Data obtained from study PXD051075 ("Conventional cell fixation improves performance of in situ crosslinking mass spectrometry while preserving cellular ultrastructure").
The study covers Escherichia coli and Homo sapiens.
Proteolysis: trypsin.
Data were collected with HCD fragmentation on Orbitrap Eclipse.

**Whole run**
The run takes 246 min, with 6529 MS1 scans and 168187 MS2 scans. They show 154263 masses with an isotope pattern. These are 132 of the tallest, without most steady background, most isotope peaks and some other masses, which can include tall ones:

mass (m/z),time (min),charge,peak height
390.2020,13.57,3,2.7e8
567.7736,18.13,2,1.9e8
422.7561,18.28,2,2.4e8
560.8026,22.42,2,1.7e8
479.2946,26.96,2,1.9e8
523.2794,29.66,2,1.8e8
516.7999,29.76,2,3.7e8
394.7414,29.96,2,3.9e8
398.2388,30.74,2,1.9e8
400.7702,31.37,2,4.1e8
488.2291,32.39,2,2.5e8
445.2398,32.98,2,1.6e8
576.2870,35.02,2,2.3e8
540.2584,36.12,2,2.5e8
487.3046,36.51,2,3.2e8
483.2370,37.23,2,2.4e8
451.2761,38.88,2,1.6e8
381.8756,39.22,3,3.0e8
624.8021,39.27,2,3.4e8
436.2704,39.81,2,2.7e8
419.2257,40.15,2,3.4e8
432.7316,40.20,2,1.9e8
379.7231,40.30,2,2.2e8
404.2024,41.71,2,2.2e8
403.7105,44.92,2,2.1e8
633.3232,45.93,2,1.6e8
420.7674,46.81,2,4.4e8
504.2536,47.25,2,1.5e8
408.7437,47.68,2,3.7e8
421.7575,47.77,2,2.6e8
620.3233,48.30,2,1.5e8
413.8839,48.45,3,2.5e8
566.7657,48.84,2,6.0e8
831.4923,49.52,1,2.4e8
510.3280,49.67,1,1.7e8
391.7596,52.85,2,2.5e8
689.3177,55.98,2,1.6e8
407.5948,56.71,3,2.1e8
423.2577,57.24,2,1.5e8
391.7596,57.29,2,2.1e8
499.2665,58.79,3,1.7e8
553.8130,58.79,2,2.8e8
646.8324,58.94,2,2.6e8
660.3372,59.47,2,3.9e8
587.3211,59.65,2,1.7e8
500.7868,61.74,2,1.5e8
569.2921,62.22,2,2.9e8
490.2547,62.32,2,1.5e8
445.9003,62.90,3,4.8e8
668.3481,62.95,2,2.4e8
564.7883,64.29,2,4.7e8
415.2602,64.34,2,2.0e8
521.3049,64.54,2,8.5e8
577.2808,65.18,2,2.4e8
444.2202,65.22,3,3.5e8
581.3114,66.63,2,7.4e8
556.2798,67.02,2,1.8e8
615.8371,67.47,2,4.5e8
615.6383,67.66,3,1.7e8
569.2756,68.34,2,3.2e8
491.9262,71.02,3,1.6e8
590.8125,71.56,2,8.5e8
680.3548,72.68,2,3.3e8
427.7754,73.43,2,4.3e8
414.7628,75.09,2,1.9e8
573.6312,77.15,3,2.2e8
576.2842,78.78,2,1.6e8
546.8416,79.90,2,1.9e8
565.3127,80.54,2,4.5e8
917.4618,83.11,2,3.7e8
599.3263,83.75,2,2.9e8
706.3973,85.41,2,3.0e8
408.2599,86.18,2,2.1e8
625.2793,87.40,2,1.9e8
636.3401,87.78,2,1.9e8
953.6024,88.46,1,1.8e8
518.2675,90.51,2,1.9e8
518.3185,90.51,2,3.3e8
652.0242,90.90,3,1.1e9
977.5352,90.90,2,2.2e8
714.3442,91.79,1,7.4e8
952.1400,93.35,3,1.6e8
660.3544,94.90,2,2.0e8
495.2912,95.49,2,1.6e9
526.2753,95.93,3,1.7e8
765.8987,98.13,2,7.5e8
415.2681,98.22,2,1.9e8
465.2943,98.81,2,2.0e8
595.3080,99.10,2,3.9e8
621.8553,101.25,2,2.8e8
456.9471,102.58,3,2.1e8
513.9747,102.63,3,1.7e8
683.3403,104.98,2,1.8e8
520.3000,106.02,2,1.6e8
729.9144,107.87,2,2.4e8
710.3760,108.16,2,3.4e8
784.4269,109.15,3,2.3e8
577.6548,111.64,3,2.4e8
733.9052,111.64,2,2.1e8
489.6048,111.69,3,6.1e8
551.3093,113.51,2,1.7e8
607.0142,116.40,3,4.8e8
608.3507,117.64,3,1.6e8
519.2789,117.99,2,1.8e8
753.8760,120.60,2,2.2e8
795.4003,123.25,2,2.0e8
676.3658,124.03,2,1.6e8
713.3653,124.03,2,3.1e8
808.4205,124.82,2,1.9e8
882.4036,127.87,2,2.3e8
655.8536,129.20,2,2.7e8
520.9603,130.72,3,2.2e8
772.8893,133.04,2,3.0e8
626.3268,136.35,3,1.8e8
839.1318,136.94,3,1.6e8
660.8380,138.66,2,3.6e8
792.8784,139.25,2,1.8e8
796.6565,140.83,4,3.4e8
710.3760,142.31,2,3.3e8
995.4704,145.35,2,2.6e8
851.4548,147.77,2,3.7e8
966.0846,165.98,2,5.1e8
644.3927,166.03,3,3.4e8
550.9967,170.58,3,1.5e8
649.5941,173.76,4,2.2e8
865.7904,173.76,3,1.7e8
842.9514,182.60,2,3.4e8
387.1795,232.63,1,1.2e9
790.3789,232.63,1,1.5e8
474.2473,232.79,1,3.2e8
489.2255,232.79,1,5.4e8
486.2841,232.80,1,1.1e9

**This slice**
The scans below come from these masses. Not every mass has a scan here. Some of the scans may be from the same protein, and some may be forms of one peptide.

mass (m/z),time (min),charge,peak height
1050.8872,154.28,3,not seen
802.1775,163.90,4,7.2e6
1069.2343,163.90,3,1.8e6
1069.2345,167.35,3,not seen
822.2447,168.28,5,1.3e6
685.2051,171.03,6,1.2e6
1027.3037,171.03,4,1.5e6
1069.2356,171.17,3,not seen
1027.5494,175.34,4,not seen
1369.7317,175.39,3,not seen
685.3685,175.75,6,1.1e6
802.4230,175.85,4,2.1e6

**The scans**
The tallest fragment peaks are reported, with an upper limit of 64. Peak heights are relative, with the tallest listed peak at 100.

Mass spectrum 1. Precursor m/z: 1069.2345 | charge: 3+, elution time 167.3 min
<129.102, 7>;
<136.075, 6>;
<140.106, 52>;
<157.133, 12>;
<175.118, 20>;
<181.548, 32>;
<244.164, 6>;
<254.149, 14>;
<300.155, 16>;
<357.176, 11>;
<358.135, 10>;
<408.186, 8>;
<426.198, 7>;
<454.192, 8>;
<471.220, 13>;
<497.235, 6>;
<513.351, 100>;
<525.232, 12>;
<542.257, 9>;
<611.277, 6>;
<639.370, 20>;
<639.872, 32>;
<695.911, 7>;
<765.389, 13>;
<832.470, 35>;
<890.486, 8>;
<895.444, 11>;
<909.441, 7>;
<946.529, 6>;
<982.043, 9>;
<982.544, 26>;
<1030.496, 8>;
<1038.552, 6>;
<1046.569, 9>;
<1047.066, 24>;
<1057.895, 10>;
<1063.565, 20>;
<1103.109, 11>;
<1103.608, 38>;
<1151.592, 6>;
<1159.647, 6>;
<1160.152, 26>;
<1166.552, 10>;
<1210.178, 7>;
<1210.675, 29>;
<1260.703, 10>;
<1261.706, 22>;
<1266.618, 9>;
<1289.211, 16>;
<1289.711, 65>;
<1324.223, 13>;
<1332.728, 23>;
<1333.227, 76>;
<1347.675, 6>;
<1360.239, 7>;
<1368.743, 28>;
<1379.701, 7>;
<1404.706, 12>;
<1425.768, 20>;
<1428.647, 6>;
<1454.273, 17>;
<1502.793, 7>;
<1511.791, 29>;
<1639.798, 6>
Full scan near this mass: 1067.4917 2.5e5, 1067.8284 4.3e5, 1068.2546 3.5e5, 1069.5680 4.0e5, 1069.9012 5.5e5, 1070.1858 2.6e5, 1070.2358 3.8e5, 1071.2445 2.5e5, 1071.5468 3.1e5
Marked peaks:
  175.118 y1 +R
  513.351 y4 +KPL
  639.370 y11^2+
  695.911 y12^2+ +L
  832.470 y14^2+ +C[Carbamidomethyl]I
  946.529 y16^2+ +LD
  982.043 y17^2+ +A
  1046.569 y18^2+ +E
  1103.109 y19^2+ +L
  1159.647 y20^2+ +L
  1210.178 y21^2+ +T
  1260.703 y22^2+ +T
  1289.211 y23^2+ +G
  1332.728 y24^2+ +S
  300.155 b2 +K[Propionyl]D
  357.176 b3 +G
  471.220 b4 +N
  542.257 b5 +A
  1324.223 y24-17^2+
  1502.793 y28-17^2+
  454.192 b4-17
  525.232 b5-17
  611.277 b6-18
  157.133 a1
  1063.565 parent-17^3+
  358.135 int(DGNA)
Proposed sequence: K[Propionyl]DGNASGTTLLEALDC[Carbamidomethyl]ILPPTRPTDKPLR [0.90]

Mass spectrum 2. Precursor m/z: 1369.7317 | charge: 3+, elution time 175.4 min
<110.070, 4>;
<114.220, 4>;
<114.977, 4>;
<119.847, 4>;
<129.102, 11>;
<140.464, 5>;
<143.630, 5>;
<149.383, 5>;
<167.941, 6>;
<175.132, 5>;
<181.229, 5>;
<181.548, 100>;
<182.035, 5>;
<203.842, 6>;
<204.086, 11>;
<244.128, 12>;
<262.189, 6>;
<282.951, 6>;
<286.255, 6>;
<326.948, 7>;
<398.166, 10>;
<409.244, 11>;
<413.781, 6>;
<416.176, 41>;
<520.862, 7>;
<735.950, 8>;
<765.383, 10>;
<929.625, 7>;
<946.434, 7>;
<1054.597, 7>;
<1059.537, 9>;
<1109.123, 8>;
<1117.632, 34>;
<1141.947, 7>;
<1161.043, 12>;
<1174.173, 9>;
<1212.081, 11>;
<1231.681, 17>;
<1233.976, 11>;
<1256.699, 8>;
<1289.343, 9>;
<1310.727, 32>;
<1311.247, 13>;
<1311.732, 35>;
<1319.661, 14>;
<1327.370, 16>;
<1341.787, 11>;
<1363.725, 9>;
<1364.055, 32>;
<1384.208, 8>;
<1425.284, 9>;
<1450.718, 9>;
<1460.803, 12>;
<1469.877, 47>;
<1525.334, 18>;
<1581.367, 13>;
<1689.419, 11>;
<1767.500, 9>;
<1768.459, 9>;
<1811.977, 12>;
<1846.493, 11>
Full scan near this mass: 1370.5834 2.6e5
Marked peaks:
  409.244 y3 +VYK
  1341.787 y11
  1469.877 y12 +K
  1117.632 y19^2+
  1174.173 y20^2+ +L
  1310.727 y22^2+ +C[Carbamidomethyl]I
  1581.367 y27^2+
  1846.493 y33^2+
  244.128 b2 +KD
  416.176 b4 +GN[Deamidated]
  946.434 b10
  1059.537 b11 +L
  1319.661 b25^2+
  129.102 y1-18
  1109.123 y19-17^2+
  398.166 b4-18
  1363.725 parent-18^3+
  1364.055 parent-17^3+
Proposed sequence: KDGN[Deamidated]ASGTTLLEALDC[Carbamidomethyl]ILPPTRPTDKPLRLPLQDVYK [0.85] / something unlisted [0.15]

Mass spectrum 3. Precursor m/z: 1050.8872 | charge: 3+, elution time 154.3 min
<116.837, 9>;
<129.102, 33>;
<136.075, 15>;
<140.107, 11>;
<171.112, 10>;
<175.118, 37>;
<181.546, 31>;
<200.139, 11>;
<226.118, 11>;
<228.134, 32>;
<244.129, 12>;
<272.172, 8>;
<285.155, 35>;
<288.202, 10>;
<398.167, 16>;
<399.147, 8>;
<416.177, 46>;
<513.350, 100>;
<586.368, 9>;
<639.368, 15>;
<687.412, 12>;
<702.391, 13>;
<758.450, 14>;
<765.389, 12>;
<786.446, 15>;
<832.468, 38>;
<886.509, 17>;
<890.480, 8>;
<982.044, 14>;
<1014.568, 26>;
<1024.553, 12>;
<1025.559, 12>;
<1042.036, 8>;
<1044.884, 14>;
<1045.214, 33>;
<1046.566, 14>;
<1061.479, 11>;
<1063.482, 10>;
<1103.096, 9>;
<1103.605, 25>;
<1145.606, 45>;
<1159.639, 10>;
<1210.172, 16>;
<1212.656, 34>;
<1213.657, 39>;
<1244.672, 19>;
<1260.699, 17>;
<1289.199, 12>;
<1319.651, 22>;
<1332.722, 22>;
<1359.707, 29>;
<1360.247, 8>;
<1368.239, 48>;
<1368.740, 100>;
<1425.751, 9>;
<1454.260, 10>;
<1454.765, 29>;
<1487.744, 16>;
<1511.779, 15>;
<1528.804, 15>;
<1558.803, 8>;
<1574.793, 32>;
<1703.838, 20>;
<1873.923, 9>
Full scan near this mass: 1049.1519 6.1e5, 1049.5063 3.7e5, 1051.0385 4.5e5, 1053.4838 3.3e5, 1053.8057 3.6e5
Compared with scan 2, the neutral mass is about 956.53 Da lighter. Shared peaks include scan 2's b2, b4 and b25^2+. Moved by the same mass, divided by the ion's charge: that scan's y12 to 513.350 (y4 here), y19^2+ to 639.368 (y11^2+ here), y22^2+ to 832.468 (y14^2+ here), y27^2+ to 1103.096 (y19^2+ here), y33^2+ to 1368.239 (y25^2+ here).
Marked peaks:
  175.118 y1 +R
  288.202 y2 +L
  513.350 y4 +KP
  639.368 y11^2+
  832.468 y14^2+ +C[Carbamidomethyl]IL
  982.044 y17^2+ +ALD
  1046.566 y18^2+ +E
  1103.096 y19^2+ +L
  1159.639 y20^2+ +L
  1210.172 y21^2+ +T
  1260.699 y22^2+ +T
  1289.199 y23^2+ +G
  1332.722 y24^2+ +S
  1368.239 y25^2+ +A
  1425.751 y26^2+ +N[Deamidated]
  1454.260 y27^2+ +G
  1511.779 y28^2+ +D
  244.129 b2 +KD
  416.177 b4 +GN[Deamidated]
  1873.923 b18
  1319.651 b25^2+
  226.118 b2-18
  398.167 b4-18
  399.147 b4-17
  1044.884 parent-18^3+
  1045.214 parent-17^3+
  1368.740 y25^2+ isotope
  1454.765 y27^2+ isotope
Proposed sequence: KDGN[Deamidated]ASGTTLLEALDC[Carbamidomethyl]ILPPTRPTDKPLR [0.98]

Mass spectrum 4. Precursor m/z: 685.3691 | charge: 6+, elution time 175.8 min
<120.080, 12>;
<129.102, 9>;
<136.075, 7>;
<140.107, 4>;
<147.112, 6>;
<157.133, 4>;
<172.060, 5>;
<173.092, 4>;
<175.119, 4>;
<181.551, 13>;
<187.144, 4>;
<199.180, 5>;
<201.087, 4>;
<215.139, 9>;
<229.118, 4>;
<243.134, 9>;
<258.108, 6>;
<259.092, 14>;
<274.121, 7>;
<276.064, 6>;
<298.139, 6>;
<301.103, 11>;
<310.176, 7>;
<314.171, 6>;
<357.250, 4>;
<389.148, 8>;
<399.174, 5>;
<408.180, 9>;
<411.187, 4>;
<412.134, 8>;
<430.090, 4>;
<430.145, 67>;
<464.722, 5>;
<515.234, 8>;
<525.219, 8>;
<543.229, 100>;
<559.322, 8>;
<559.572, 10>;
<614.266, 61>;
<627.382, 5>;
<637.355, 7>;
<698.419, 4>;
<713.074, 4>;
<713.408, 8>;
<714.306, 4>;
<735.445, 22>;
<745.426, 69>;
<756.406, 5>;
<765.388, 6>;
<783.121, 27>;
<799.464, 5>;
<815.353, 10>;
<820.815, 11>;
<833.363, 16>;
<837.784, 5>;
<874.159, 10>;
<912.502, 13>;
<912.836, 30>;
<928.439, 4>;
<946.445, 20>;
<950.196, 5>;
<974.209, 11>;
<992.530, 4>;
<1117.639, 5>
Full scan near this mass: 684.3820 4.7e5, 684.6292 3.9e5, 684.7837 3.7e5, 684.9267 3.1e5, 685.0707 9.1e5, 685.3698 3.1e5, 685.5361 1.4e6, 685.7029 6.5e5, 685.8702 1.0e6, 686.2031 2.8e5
Marked peaks:
  147.112 y1 +K
  310.176 y2 +Y
  735.445 y12^2+
  713.074 y18^3+
  1117.639 y19^2+ +P
  745.426 y19^3+
  783.121 y20^3+ +L
  820.815 y21^3+ +I
  874.159 y22^3+ +C[Carbamidomethyl]
  912.502 y23^3+ +D
  950.196 y24^3+ +L
  833.363 b9
  946.445 b10 +L
  129.102 y1-18
  714.306 b8-18
  815.353 b9-18
  408.180 b9-18^2+
  928.439 b10-18
  464.722 b10-18^2+
  314.171 int(LEA)
  389.148 int(LDC[Carbamidomethyl])
  136.075 imm. Y
  713.408 y18^3+ isotope
  912.836 y23^3+ isotope
Proposed sequence: KDGN[Deamidated]ASGTTLLEALDC[Carbamidomethyl]ILPPTRPTDKPLRLPLQDVYK [0.80] / something unlisted [0.20]

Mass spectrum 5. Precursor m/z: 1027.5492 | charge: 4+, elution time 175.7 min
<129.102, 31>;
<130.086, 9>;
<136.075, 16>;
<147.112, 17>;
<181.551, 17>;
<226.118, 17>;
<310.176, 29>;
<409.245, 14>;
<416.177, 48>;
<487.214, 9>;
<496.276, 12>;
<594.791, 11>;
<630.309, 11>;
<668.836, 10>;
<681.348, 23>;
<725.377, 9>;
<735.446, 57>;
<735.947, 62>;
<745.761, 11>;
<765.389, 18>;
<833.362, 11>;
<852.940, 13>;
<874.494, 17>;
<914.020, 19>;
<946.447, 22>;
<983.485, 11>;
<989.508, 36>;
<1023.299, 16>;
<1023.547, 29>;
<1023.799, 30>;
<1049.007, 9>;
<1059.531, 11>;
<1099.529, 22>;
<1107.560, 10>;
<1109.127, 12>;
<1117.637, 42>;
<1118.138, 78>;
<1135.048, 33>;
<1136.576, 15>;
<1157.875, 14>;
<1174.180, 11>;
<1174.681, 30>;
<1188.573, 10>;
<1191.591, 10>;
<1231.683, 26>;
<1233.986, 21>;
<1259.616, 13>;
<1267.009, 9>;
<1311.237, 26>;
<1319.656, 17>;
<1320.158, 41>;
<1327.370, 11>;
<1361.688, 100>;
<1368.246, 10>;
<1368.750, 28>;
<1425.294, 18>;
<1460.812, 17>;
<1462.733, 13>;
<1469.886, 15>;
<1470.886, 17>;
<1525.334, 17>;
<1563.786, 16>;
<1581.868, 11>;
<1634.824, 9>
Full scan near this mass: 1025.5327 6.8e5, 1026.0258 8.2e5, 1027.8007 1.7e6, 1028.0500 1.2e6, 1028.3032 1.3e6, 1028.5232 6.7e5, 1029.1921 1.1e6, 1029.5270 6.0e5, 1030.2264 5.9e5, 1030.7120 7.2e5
Same neutral mass as scan 2, at another charge and at about the same time. Shared peaks include scan 2's b4, b10, b11, b25^2+, y3, y12, y19^2+ and y20^2+.
Marked peaks:
  147.112 y1 +K
  310.176 y2 +Y
  409.245 y3 +V
  1469.886 y12
  735.446 y12^2+
  1117.637 y19^2+
  1174.180 y20^2+ +L
  1368.246 y23^2+ +DC[Carbamidomethyl]I
  416.177 b4
  487.214 b5 +A
  833.362 b9
  946.447 b10 +L
  1059.531 b11 +L
  1188.573 b12 +E
  594.791 b12^2+
  1259.616 b13 +A
  630.309 b13^2+
  1319.656 b25^2+
  129.102 y1-18
  130.086 y1-17
  1109.127 y19-17^2+
  226.118 b2-18
  1023.299 parent-17^4+
  136.075 imm. Y
  735.947 y12^2+ isotope
  1023.547 parent-17^4+ isotope
  1023.799 parent-17^4+ 2nd isotope
  1118.138 y19^2+ isotope
  1174.681 y20^2+ isotope
  1320.158 b25^2+ isotope
  1368.750 y23^2+ isotope
  1470.886 y12 isotope
Proposed sequence: KDGN[Deamidated]ASGTTLLEALDC[Carbamidomethyl]ILPPTRPTDKPLRLPLQDVYK [0.85] / something unlisted [0.15]

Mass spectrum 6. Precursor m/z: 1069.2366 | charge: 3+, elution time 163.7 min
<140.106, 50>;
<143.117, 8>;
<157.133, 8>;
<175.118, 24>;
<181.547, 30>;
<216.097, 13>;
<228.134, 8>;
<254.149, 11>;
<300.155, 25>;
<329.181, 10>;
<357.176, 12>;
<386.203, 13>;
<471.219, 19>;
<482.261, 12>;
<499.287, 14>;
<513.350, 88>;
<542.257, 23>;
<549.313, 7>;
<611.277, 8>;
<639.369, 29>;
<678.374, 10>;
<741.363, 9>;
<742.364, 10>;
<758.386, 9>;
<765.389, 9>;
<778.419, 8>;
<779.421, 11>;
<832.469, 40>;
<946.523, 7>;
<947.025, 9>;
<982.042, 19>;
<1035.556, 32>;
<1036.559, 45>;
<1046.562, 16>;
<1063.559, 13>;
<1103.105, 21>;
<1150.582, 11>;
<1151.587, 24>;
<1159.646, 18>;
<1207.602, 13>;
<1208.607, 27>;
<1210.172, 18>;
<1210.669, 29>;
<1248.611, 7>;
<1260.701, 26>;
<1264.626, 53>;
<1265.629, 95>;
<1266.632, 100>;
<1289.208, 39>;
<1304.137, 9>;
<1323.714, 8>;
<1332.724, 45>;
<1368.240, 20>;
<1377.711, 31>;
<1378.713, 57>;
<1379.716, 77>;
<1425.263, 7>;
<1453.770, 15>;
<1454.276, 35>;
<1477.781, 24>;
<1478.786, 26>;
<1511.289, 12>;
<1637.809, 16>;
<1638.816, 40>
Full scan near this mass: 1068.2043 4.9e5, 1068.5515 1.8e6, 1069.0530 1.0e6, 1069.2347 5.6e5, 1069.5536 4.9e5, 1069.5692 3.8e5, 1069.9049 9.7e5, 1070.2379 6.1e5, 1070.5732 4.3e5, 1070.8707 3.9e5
Same precursor as scan 1, but 4 min earlier. Shared peaks include scan 1's y17^2+, y18^2+, y19^2+, y20^2+, y21^2+, y22^2+, y23^2+ and y24^2+.
Marked peaks:
  175.118 y1 +R
  513.350 y4 +KPL
  639.369 y11^2+
  832.469 y14^2+ +C[Carbamidomethyl]IL
  946.523 y16^2+ +LD
  982.042 y17^2+ +A
  1046.562 y18^2+ +E
  1103.105 y19^2+ +L
  1159.646 y20^2+ +L
  1210.172 y21^2+ +T
  1260.701 y22^2+ +T
  1289.208 y23^2+ +G
  1332.724 y24^2+ +S
  1368.240 y25^2+ +A
  1425.263 y26^2+ +N
  1453.770 y27^2+ +G
  1511.289 y28^2+ +D
  300.155 b2 +K[Propionyl]D
  357.176 b3 +G
  471.219 b4 +N
  542.257 b5 +A
  1323.714 y24-18^2+
  611.277 b6-18
  157.133 a1
  329.181 a3
  1063.559 parent-17^3+
  216.097 int(ASG)
  549.313 int(PPTRP)
  947.025 y16^2+ isotope
  1210.669 y21^2+ isotope
  1454.276 y27^2+ isotope
Proposed sequence: K[Propionyl]DGNASGTTLLEALDC[Carbamidomethyl]ILPPTRPTDKPLR [0.90]

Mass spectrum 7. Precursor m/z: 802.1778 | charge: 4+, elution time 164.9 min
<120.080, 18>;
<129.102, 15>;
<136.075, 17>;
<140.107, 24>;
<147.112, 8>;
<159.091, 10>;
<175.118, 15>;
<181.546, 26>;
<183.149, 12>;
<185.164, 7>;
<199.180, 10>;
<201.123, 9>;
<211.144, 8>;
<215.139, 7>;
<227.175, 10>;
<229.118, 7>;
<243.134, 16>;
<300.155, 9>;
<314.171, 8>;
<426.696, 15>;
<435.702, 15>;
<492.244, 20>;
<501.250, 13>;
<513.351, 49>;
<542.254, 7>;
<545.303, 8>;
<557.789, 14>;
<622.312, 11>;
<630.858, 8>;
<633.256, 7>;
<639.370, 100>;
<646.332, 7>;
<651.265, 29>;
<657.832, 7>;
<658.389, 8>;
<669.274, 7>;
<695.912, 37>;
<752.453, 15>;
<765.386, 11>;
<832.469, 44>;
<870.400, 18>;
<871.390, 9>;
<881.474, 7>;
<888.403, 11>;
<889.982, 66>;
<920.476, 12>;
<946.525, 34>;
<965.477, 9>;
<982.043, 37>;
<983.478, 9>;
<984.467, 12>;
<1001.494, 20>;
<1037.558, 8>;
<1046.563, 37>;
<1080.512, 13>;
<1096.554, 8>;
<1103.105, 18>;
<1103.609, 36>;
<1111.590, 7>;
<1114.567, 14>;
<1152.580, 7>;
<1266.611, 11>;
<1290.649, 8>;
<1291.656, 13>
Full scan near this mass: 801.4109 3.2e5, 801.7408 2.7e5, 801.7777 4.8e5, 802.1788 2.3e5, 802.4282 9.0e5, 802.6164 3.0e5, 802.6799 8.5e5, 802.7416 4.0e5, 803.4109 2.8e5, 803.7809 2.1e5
Marked peaks:
  175.118 y1 +R
  513.351 y4 +KPL
  639.370 y11^2+
  695.912 y12^2+ +L
  752.453 y13^2+ +I
  832.469 y14^2+ +C[Carbamidomethyl]
  889.982 y15^2+ +D
  946.525 y16^2+ +L
  982.043 y17^2+ +A
  1046.563 y18^2+ +E
  1103.105 y19^2+ +L
  300.155 b2 +K[Propionyl]D
  542.254 b5 +GNA
  888.403 b9
  1001.494 b10 +L
  501.250 b10^2+
  1114.567 b11 +L
  557.789 b11^2+
  622.312 b12^2+ +E
  657.832 b13^2+ +A
  630.858 y11-17^2+
  881.474 y15-17^2+
  1037.558 y18-18^2+
  870.400 b9-18
  435.702 b9-18^2+
  983.478 b10-18
  984.467 b10-17
  492.244 b10-18^2+
  1096.554 b11-18
  183.149 int(LP-28)
  199.180 int(LL-28)
  201.123 int(LD-28)
  211.144 int(LP)
  215.139 int(TL)
  227.175 int(LL)
  229.118 int(LD)
  243.134 int(LE)
  314.171 int(LEA)
  1103.609 y19^2+ isotope
Proposed sequence: K[Propionyl]DGNASGTTLLEALDC[Carbamidomethyl]ILPPTRPTDKPLR [0.15] / [Propionyl]-KDGNASGTTLLEALDC[Carbamidomethyl]ILPPTRPTDKPLR [0.10] / something unlisted [0.75]

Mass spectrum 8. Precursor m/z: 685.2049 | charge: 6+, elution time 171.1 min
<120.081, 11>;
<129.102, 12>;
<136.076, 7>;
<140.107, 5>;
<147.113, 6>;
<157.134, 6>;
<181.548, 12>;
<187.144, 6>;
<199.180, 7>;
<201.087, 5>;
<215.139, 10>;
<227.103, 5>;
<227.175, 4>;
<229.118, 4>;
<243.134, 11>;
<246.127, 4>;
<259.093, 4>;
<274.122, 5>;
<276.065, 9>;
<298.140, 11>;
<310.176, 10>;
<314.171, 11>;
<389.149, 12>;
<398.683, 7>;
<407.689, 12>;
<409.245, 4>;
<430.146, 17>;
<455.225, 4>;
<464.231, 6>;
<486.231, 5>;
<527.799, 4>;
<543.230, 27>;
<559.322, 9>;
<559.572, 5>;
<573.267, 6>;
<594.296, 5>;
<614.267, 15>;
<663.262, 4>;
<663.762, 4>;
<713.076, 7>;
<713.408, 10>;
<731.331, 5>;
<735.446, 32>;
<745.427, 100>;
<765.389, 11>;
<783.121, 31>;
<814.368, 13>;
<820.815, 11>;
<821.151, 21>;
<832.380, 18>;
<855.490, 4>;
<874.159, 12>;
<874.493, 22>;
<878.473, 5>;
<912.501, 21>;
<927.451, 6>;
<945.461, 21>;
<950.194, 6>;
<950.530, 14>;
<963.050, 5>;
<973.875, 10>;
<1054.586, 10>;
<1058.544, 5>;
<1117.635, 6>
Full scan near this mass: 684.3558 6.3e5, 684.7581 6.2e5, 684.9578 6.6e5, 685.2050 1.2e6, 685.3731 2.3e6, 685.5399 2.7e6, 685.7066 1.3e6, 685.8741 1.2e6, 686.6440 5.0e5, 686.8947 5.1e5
Compared with scan 5, the neutral mass is about 0.98 Da lighter. The peaks in common include that scan's y1, y2, y3, y12^2+ and y19^2+. Moved by the same mass, divided by the ion's charge: scan 5's b5 to 486.231, b9 to 832.380, b10 to 945.461, b11 to 1058.544, b12^2+ to 594.296.
Marked peaks:
  147.113 y1 +K
  310.176 y2 +Y
  409.245 y3 +V
  735.446 y12^2+
  713.076 y18^3+
  1117.635 y19^2+ +P
  745.427 y19^3+
  783.121 y20^3+ +L
  820.815 y21^3+ +I
  874.159 y22^3+ +C[Carbamidomethyl]
  912.501 y23^3+ +D
  950.194 y24^3+ +L
  973.875 y25^3+ +A
  1054.586 y27^3+ +LE
  486.231 b5
  573.267 b6 +S
  731.331 b8 +GT
  832.380 b9 +T
  945.461 b10 +L
  1058.544 b11 +L
  594.296 b12^2+ +E
  129.102 y1-18
  227.103 b2-17
  814.368 b9-18
  407.689 b9-18^2+
  927.451 b10-18
  464.231 b10-18^2+
  187.144 int(TL-28)
  199.180 int(LL-28)
  201.087 int(EA)
  215.139 int(TL)
  227.175 int(LL)
  229.118 int(LD)
  243.134 int(LE)
  246.127 int(C[Carbamidomethyl]I-28)
  274.122 int(C[Carbamidomethyl]I)
  276.065 int(DC[Carbamidomethyl])
  314.171 int(LEA)
  389.149 int(LDC[Carbamidomethyl])
  136.076 imm. Y
  713.408 y18^3+ isotope
  821.151 y21^3+ isotope
  874.493 y22^3+ isotope
  950.530 y24^3+ isotope
Proposed sequence: KDGNASGTTLLEALDC[Carbamidomethyl]ILPPTRPTDKPLRLPLQDVYK [0.99]

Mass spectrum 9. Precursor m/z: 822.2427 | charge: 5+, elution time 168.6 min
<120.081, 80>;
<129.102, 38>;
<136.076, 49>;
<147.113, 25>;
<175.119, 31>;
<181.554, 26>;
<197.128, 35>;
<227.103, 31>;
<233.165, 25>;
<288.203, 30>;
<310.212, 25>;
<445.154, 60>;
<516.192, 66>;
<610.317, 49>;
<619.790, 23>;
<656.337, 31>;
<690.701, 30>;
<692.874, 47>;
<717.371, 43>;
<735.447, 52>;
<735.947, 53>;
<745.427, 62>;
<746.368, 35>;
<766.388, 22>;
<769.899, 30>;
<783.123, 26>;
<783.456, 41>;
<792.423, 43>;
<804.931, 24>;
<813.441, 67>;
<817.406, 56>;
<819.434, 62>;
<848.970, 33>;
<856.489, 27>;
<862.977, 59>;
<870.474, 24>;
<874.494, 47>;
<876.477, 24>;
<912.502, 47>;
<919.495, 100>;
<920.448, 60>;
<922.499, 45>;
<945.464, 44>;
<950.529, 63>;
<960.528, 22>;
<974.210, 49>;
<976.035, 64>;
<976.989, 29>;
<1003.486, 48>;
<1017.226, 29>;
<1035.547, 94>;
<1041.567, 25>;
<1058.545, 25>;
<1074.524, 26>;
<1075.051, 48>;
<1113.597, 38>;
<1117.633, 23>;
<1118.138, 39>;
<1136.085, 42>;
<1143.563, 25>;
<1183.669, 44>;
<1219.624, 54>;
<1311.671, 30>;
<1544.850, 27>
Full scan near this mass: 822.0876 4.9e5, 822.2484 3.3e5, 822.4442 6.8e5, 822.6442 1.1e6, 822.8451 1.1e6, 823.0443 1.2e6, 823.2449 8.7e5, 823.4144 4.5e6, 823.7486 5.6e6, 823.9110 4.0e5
Marked peaks:
  147.113 y1 +K
  735.947 y12^2+
  1118.138 y19^2+
  783.456 y20^3+ +L
  874.494 y22^3+ +C[Carbamidomethyl]I
  950.529 y24^3+ +LD
  974.210 y25^3+ +A
  1017.226 y26^3+ +E
  945.464 b10
  1058.545 b11 +L
  129.102 y1-18
  227.103 b2-17
  976.989 b19-17^2+
  136.076 imm. Y
Proposed sequence: KDGNASGTTLLEALDC[Carbamidomethyl]ILPPTRPTDKPLRLPLQ[Deamidated]DVYK [0.50] / KDGNASGTTLLEALDC[Carbamidomethyl]ILPPTRPTDKPLRLPLQDVYK as its M+1 isotope [0.15] / KDGN[Deamidated]ASGTTLLEALDC[Carbamidomethyl]ILPPTRPTDKPLRLPLQDVYK [0.05] / something unlisted [0.30]

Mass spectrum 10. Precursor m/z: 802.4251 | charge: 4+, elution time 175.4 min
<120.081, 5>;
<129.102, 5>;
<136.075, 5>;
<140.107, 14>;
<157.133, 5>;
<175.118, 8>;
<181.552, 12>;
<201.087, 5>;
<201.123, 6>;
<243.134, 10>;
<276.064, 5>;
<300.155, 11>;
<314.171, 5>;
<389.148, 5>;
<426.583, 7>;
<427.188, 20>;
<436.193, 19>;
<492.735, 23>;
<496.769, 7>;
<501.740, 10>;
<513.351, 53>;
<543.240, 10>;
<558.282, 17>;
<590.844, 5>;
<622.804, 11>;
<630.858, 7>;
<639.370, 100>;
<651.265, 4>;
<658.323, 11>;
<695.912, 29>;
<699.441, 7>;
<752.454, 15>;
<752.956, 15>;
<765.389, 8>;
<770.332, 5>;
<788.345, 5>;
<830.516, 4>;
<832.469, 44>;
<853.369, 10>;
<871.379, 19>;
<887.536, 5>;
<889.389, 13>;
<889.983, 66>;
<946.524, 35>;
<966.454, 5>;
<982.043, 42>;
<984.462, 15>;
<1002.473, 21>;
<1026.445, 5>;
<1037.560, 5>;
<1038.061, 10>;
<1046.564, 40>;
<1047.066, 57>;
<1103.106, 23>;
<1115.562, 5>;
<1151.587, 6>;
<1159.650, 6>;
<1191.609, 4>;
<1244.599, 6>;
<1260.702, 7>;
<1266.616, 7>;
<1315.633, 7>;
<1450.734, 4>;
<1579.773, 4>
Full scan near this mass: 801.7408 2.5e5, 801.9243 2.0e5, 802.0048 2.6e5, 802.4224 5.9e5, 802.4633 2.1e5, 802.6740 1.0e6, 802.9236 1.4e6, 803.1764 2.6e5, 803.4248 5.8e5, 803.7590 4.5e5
Marked peaks:
  175.118 y1 +R
  513.351 y4 +KPL
  590.844 y10^2+
  639.370 y11^2+ +P
  426.583 y11^3+
  695.912 y12^2+ +L
  752.454 y13^2+ +I
  832.469 y14^2+ +C[Carbamidomethyl]
  889.983 y15^2+ +D
  946.524 y16^2+ +L
  982.043 y17^2+ +A
  1046.564 y18^2+ +E
  1103.106 y19^2+ +L
  1159.650 y20^2+ +L
  1260.702 y22^2+ +TT
  788.345 b8
  889.389 b9 +T
  1002.473 b10 +L
  501.740 b10^2+
  1115.562 b11 +L
  558.282 b11^2+
  1244.599 b12 +E
  622.804 b12^2+
  1315.633 b13 +A
  658.323 b13^2+
  630.858 y11-17^2+
  1037.560 y18-18^2+
  1038.061 y18-17^2+
  770.332 b8-18
  871.379 b9-18
  436.193 b9-18^2+
  984.462 b10-18
  492.735 b10-18^2+
  201.087 int(EA)
  243.134 int(LE)
  276.064 int(DC[Carbamidomethyl])
  300.155 int(ALD)
  314.171 int(LEA)
  389.148 int(LDC[Carbamidomethyl])
  752.956 y13^2+ isotope
  1047.066 y18^2+ isotope
Proposed sequence: K[Carbamidomethyl]DGNASGTTLLEALDC[Carbamidomethyl]ILPPTRPTDKPLR [0.35] / KD[Carbamidomethyl]GNASGTTLLEALDC[Carbamidomethyl]ILPPTRPTDKPLR [0.30] / something unlisted [0.35]

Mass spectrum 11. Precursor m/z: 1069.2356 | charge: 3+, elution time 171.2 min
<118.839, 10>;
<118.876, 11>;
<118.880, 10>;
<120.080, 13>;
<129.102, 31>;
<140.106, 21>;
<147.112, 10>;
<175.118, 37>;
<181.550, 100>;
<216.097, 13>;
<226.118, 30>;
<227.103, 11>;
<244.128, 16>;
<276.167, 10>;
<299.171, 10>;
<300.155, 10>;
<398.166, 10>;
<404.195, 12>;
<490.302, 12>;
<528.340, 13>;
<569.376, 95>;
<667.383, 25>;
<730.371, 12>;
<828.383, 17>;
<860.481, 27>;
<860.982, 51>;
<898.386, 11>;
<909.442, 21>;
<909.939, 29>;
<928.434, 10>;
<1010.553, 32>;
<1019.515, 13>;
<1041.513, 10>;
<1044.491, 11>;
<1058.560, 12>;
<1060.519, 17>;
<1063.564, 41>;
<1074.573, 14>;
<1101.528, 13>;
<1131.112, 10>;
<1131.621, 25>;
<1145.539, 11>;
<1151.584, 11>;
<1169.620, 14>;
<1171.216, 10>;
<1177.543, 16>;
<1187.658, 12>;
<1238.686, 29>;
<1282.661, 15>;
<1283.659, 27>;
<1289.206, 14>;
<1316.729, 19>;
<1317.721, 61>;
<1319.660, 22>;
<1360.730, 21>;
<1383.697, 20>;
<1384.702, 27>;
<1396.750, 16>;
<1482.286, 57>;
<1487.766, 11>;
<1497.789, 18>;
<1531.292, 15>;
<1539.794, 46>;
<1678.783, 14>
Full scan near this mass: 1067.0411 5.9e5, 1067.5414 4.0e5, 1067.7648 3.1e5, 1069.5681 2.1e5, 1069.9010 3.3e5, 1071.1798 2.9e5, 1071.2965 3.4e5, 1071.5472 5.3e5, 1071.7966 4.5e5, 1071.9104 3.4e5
Marked peaks:
  175.118 y1 +R
  569.376 y4 +K[Propionyl]PL
  667.383 y11^2+
  860.481 y14^2+ +C[Carbamidomethyl]IL
  1074.573 y18^2+
  1131.112 y19^2+ +L
  1187.658 y20^2+ +L
  1360.730 y24^2+
  244.128 b2 +KD
  1316.729 y11-17
  226.118 b2-18
  227.103 b2-17
  398.166 b4-17
  928.434 b10-17
  1041.513 b11-17
  1063.564 parent-17^3+
  216.097 int(ASG)
  300.155 int(ALD)
  860.982 y14^2+ isotope
  1131.621 y19^2+ isotope
Proposed sequence: KDGNASGTTLLEALDC[Carbamidomethyl]ILPPTRPTDK[Propionyl]PLR [0.40] / something unlisted [0.60]

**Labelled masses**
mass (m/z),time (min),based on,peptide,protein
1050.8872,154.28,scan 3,KDGN[Deamidated]ASGTTLLEALDC[Carbamidomethyl]ILPPTRPTDKPLR,EEF1A1 (or a close relative)
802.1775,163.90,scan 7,K[Propionyl]DGNASGTTLLEALDC[Carbamidomethyl]ILPPTRPTDKPLR (only a guess),"EEF1A1 (or a close relative), if the peptide is right"
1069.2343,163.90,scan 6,K[Propionyl]DGNASGTTLLEALDC[Carbamidomethyl]ILPPTRPTDKPLR,EEF1A1 (or a close relative)
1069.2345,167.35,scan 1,K[Propionyl]DGNASGTTLLEALDC[Carbamidomethyl]ILPPTRPTDKPLR,EEF1A1 (or a close relative)
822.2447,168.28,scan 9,KDGNASGTTLLEALDC[Carbamidomethyl]ILPPTRPTDKPLRLPLQ[Deamidated]DVYK (only a guess),"EEF1A1 (or a close relative), if the peptide is right"
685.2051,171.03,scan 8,KDGNASGTTLLEALDC[Carbamidomethyl]ILPPTRPTDKPLRLPLQDVYK,EEF1A1 (or a close relative)
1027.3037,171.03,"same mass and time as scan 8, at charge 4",KDGNASGTTLLEALDC[Carbamidomethyl]ILPPTRPTDKPLRLPLQDVYK,EEF1A1 (or a close relative)
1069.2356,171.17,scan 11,KDGNASGTTLLEALDC[Carbamidomethyl]ILPPTRPTDK[Propionyl]PLR (only a guess),"EEF1A1 (or a close relative), if the peptide is right"
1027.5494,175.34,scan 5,KDGN[Deamidated]ASGTTLLEALDC[Carbamidomethyl]ILPPTRPTDKPLRLPLQDVYK,EEF1A1 (or a close relative)
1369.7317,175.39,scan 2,KDGN[Deamidated]ASGTTLLEALDC[Carbamidomethyl]ILPPTRPTDKPLRLPLQDVYK,EEF1A1 (or a close relative)
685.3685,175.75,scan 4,KDGN[Deamidated]ASGTTLLEALDC[Carbamidomethyl]ILPPTRPTDKPLRLPLQDVYK (uncertain),"EEF1A1 (or a close relative), if the peptide is right"
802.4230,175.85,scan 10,K[Carbamidomethyl]DGNASGTTLLEALDC[Carbamidomethyl]ILPPTRPTDKPLR (only a guess),"EEF1A1 (or a close relative), if the peptide is right"

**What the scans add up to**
- Scans 1, 2, 3, 5, 6 and 8: 2 peptides of Elongation factor 1-alpha 1 (EEF1A1, P68104). These scans cover residues 219-255 of its 462 residues. Each could also come from a close relative. Scans 4, 7, 9, 10 and 11 may belong here too.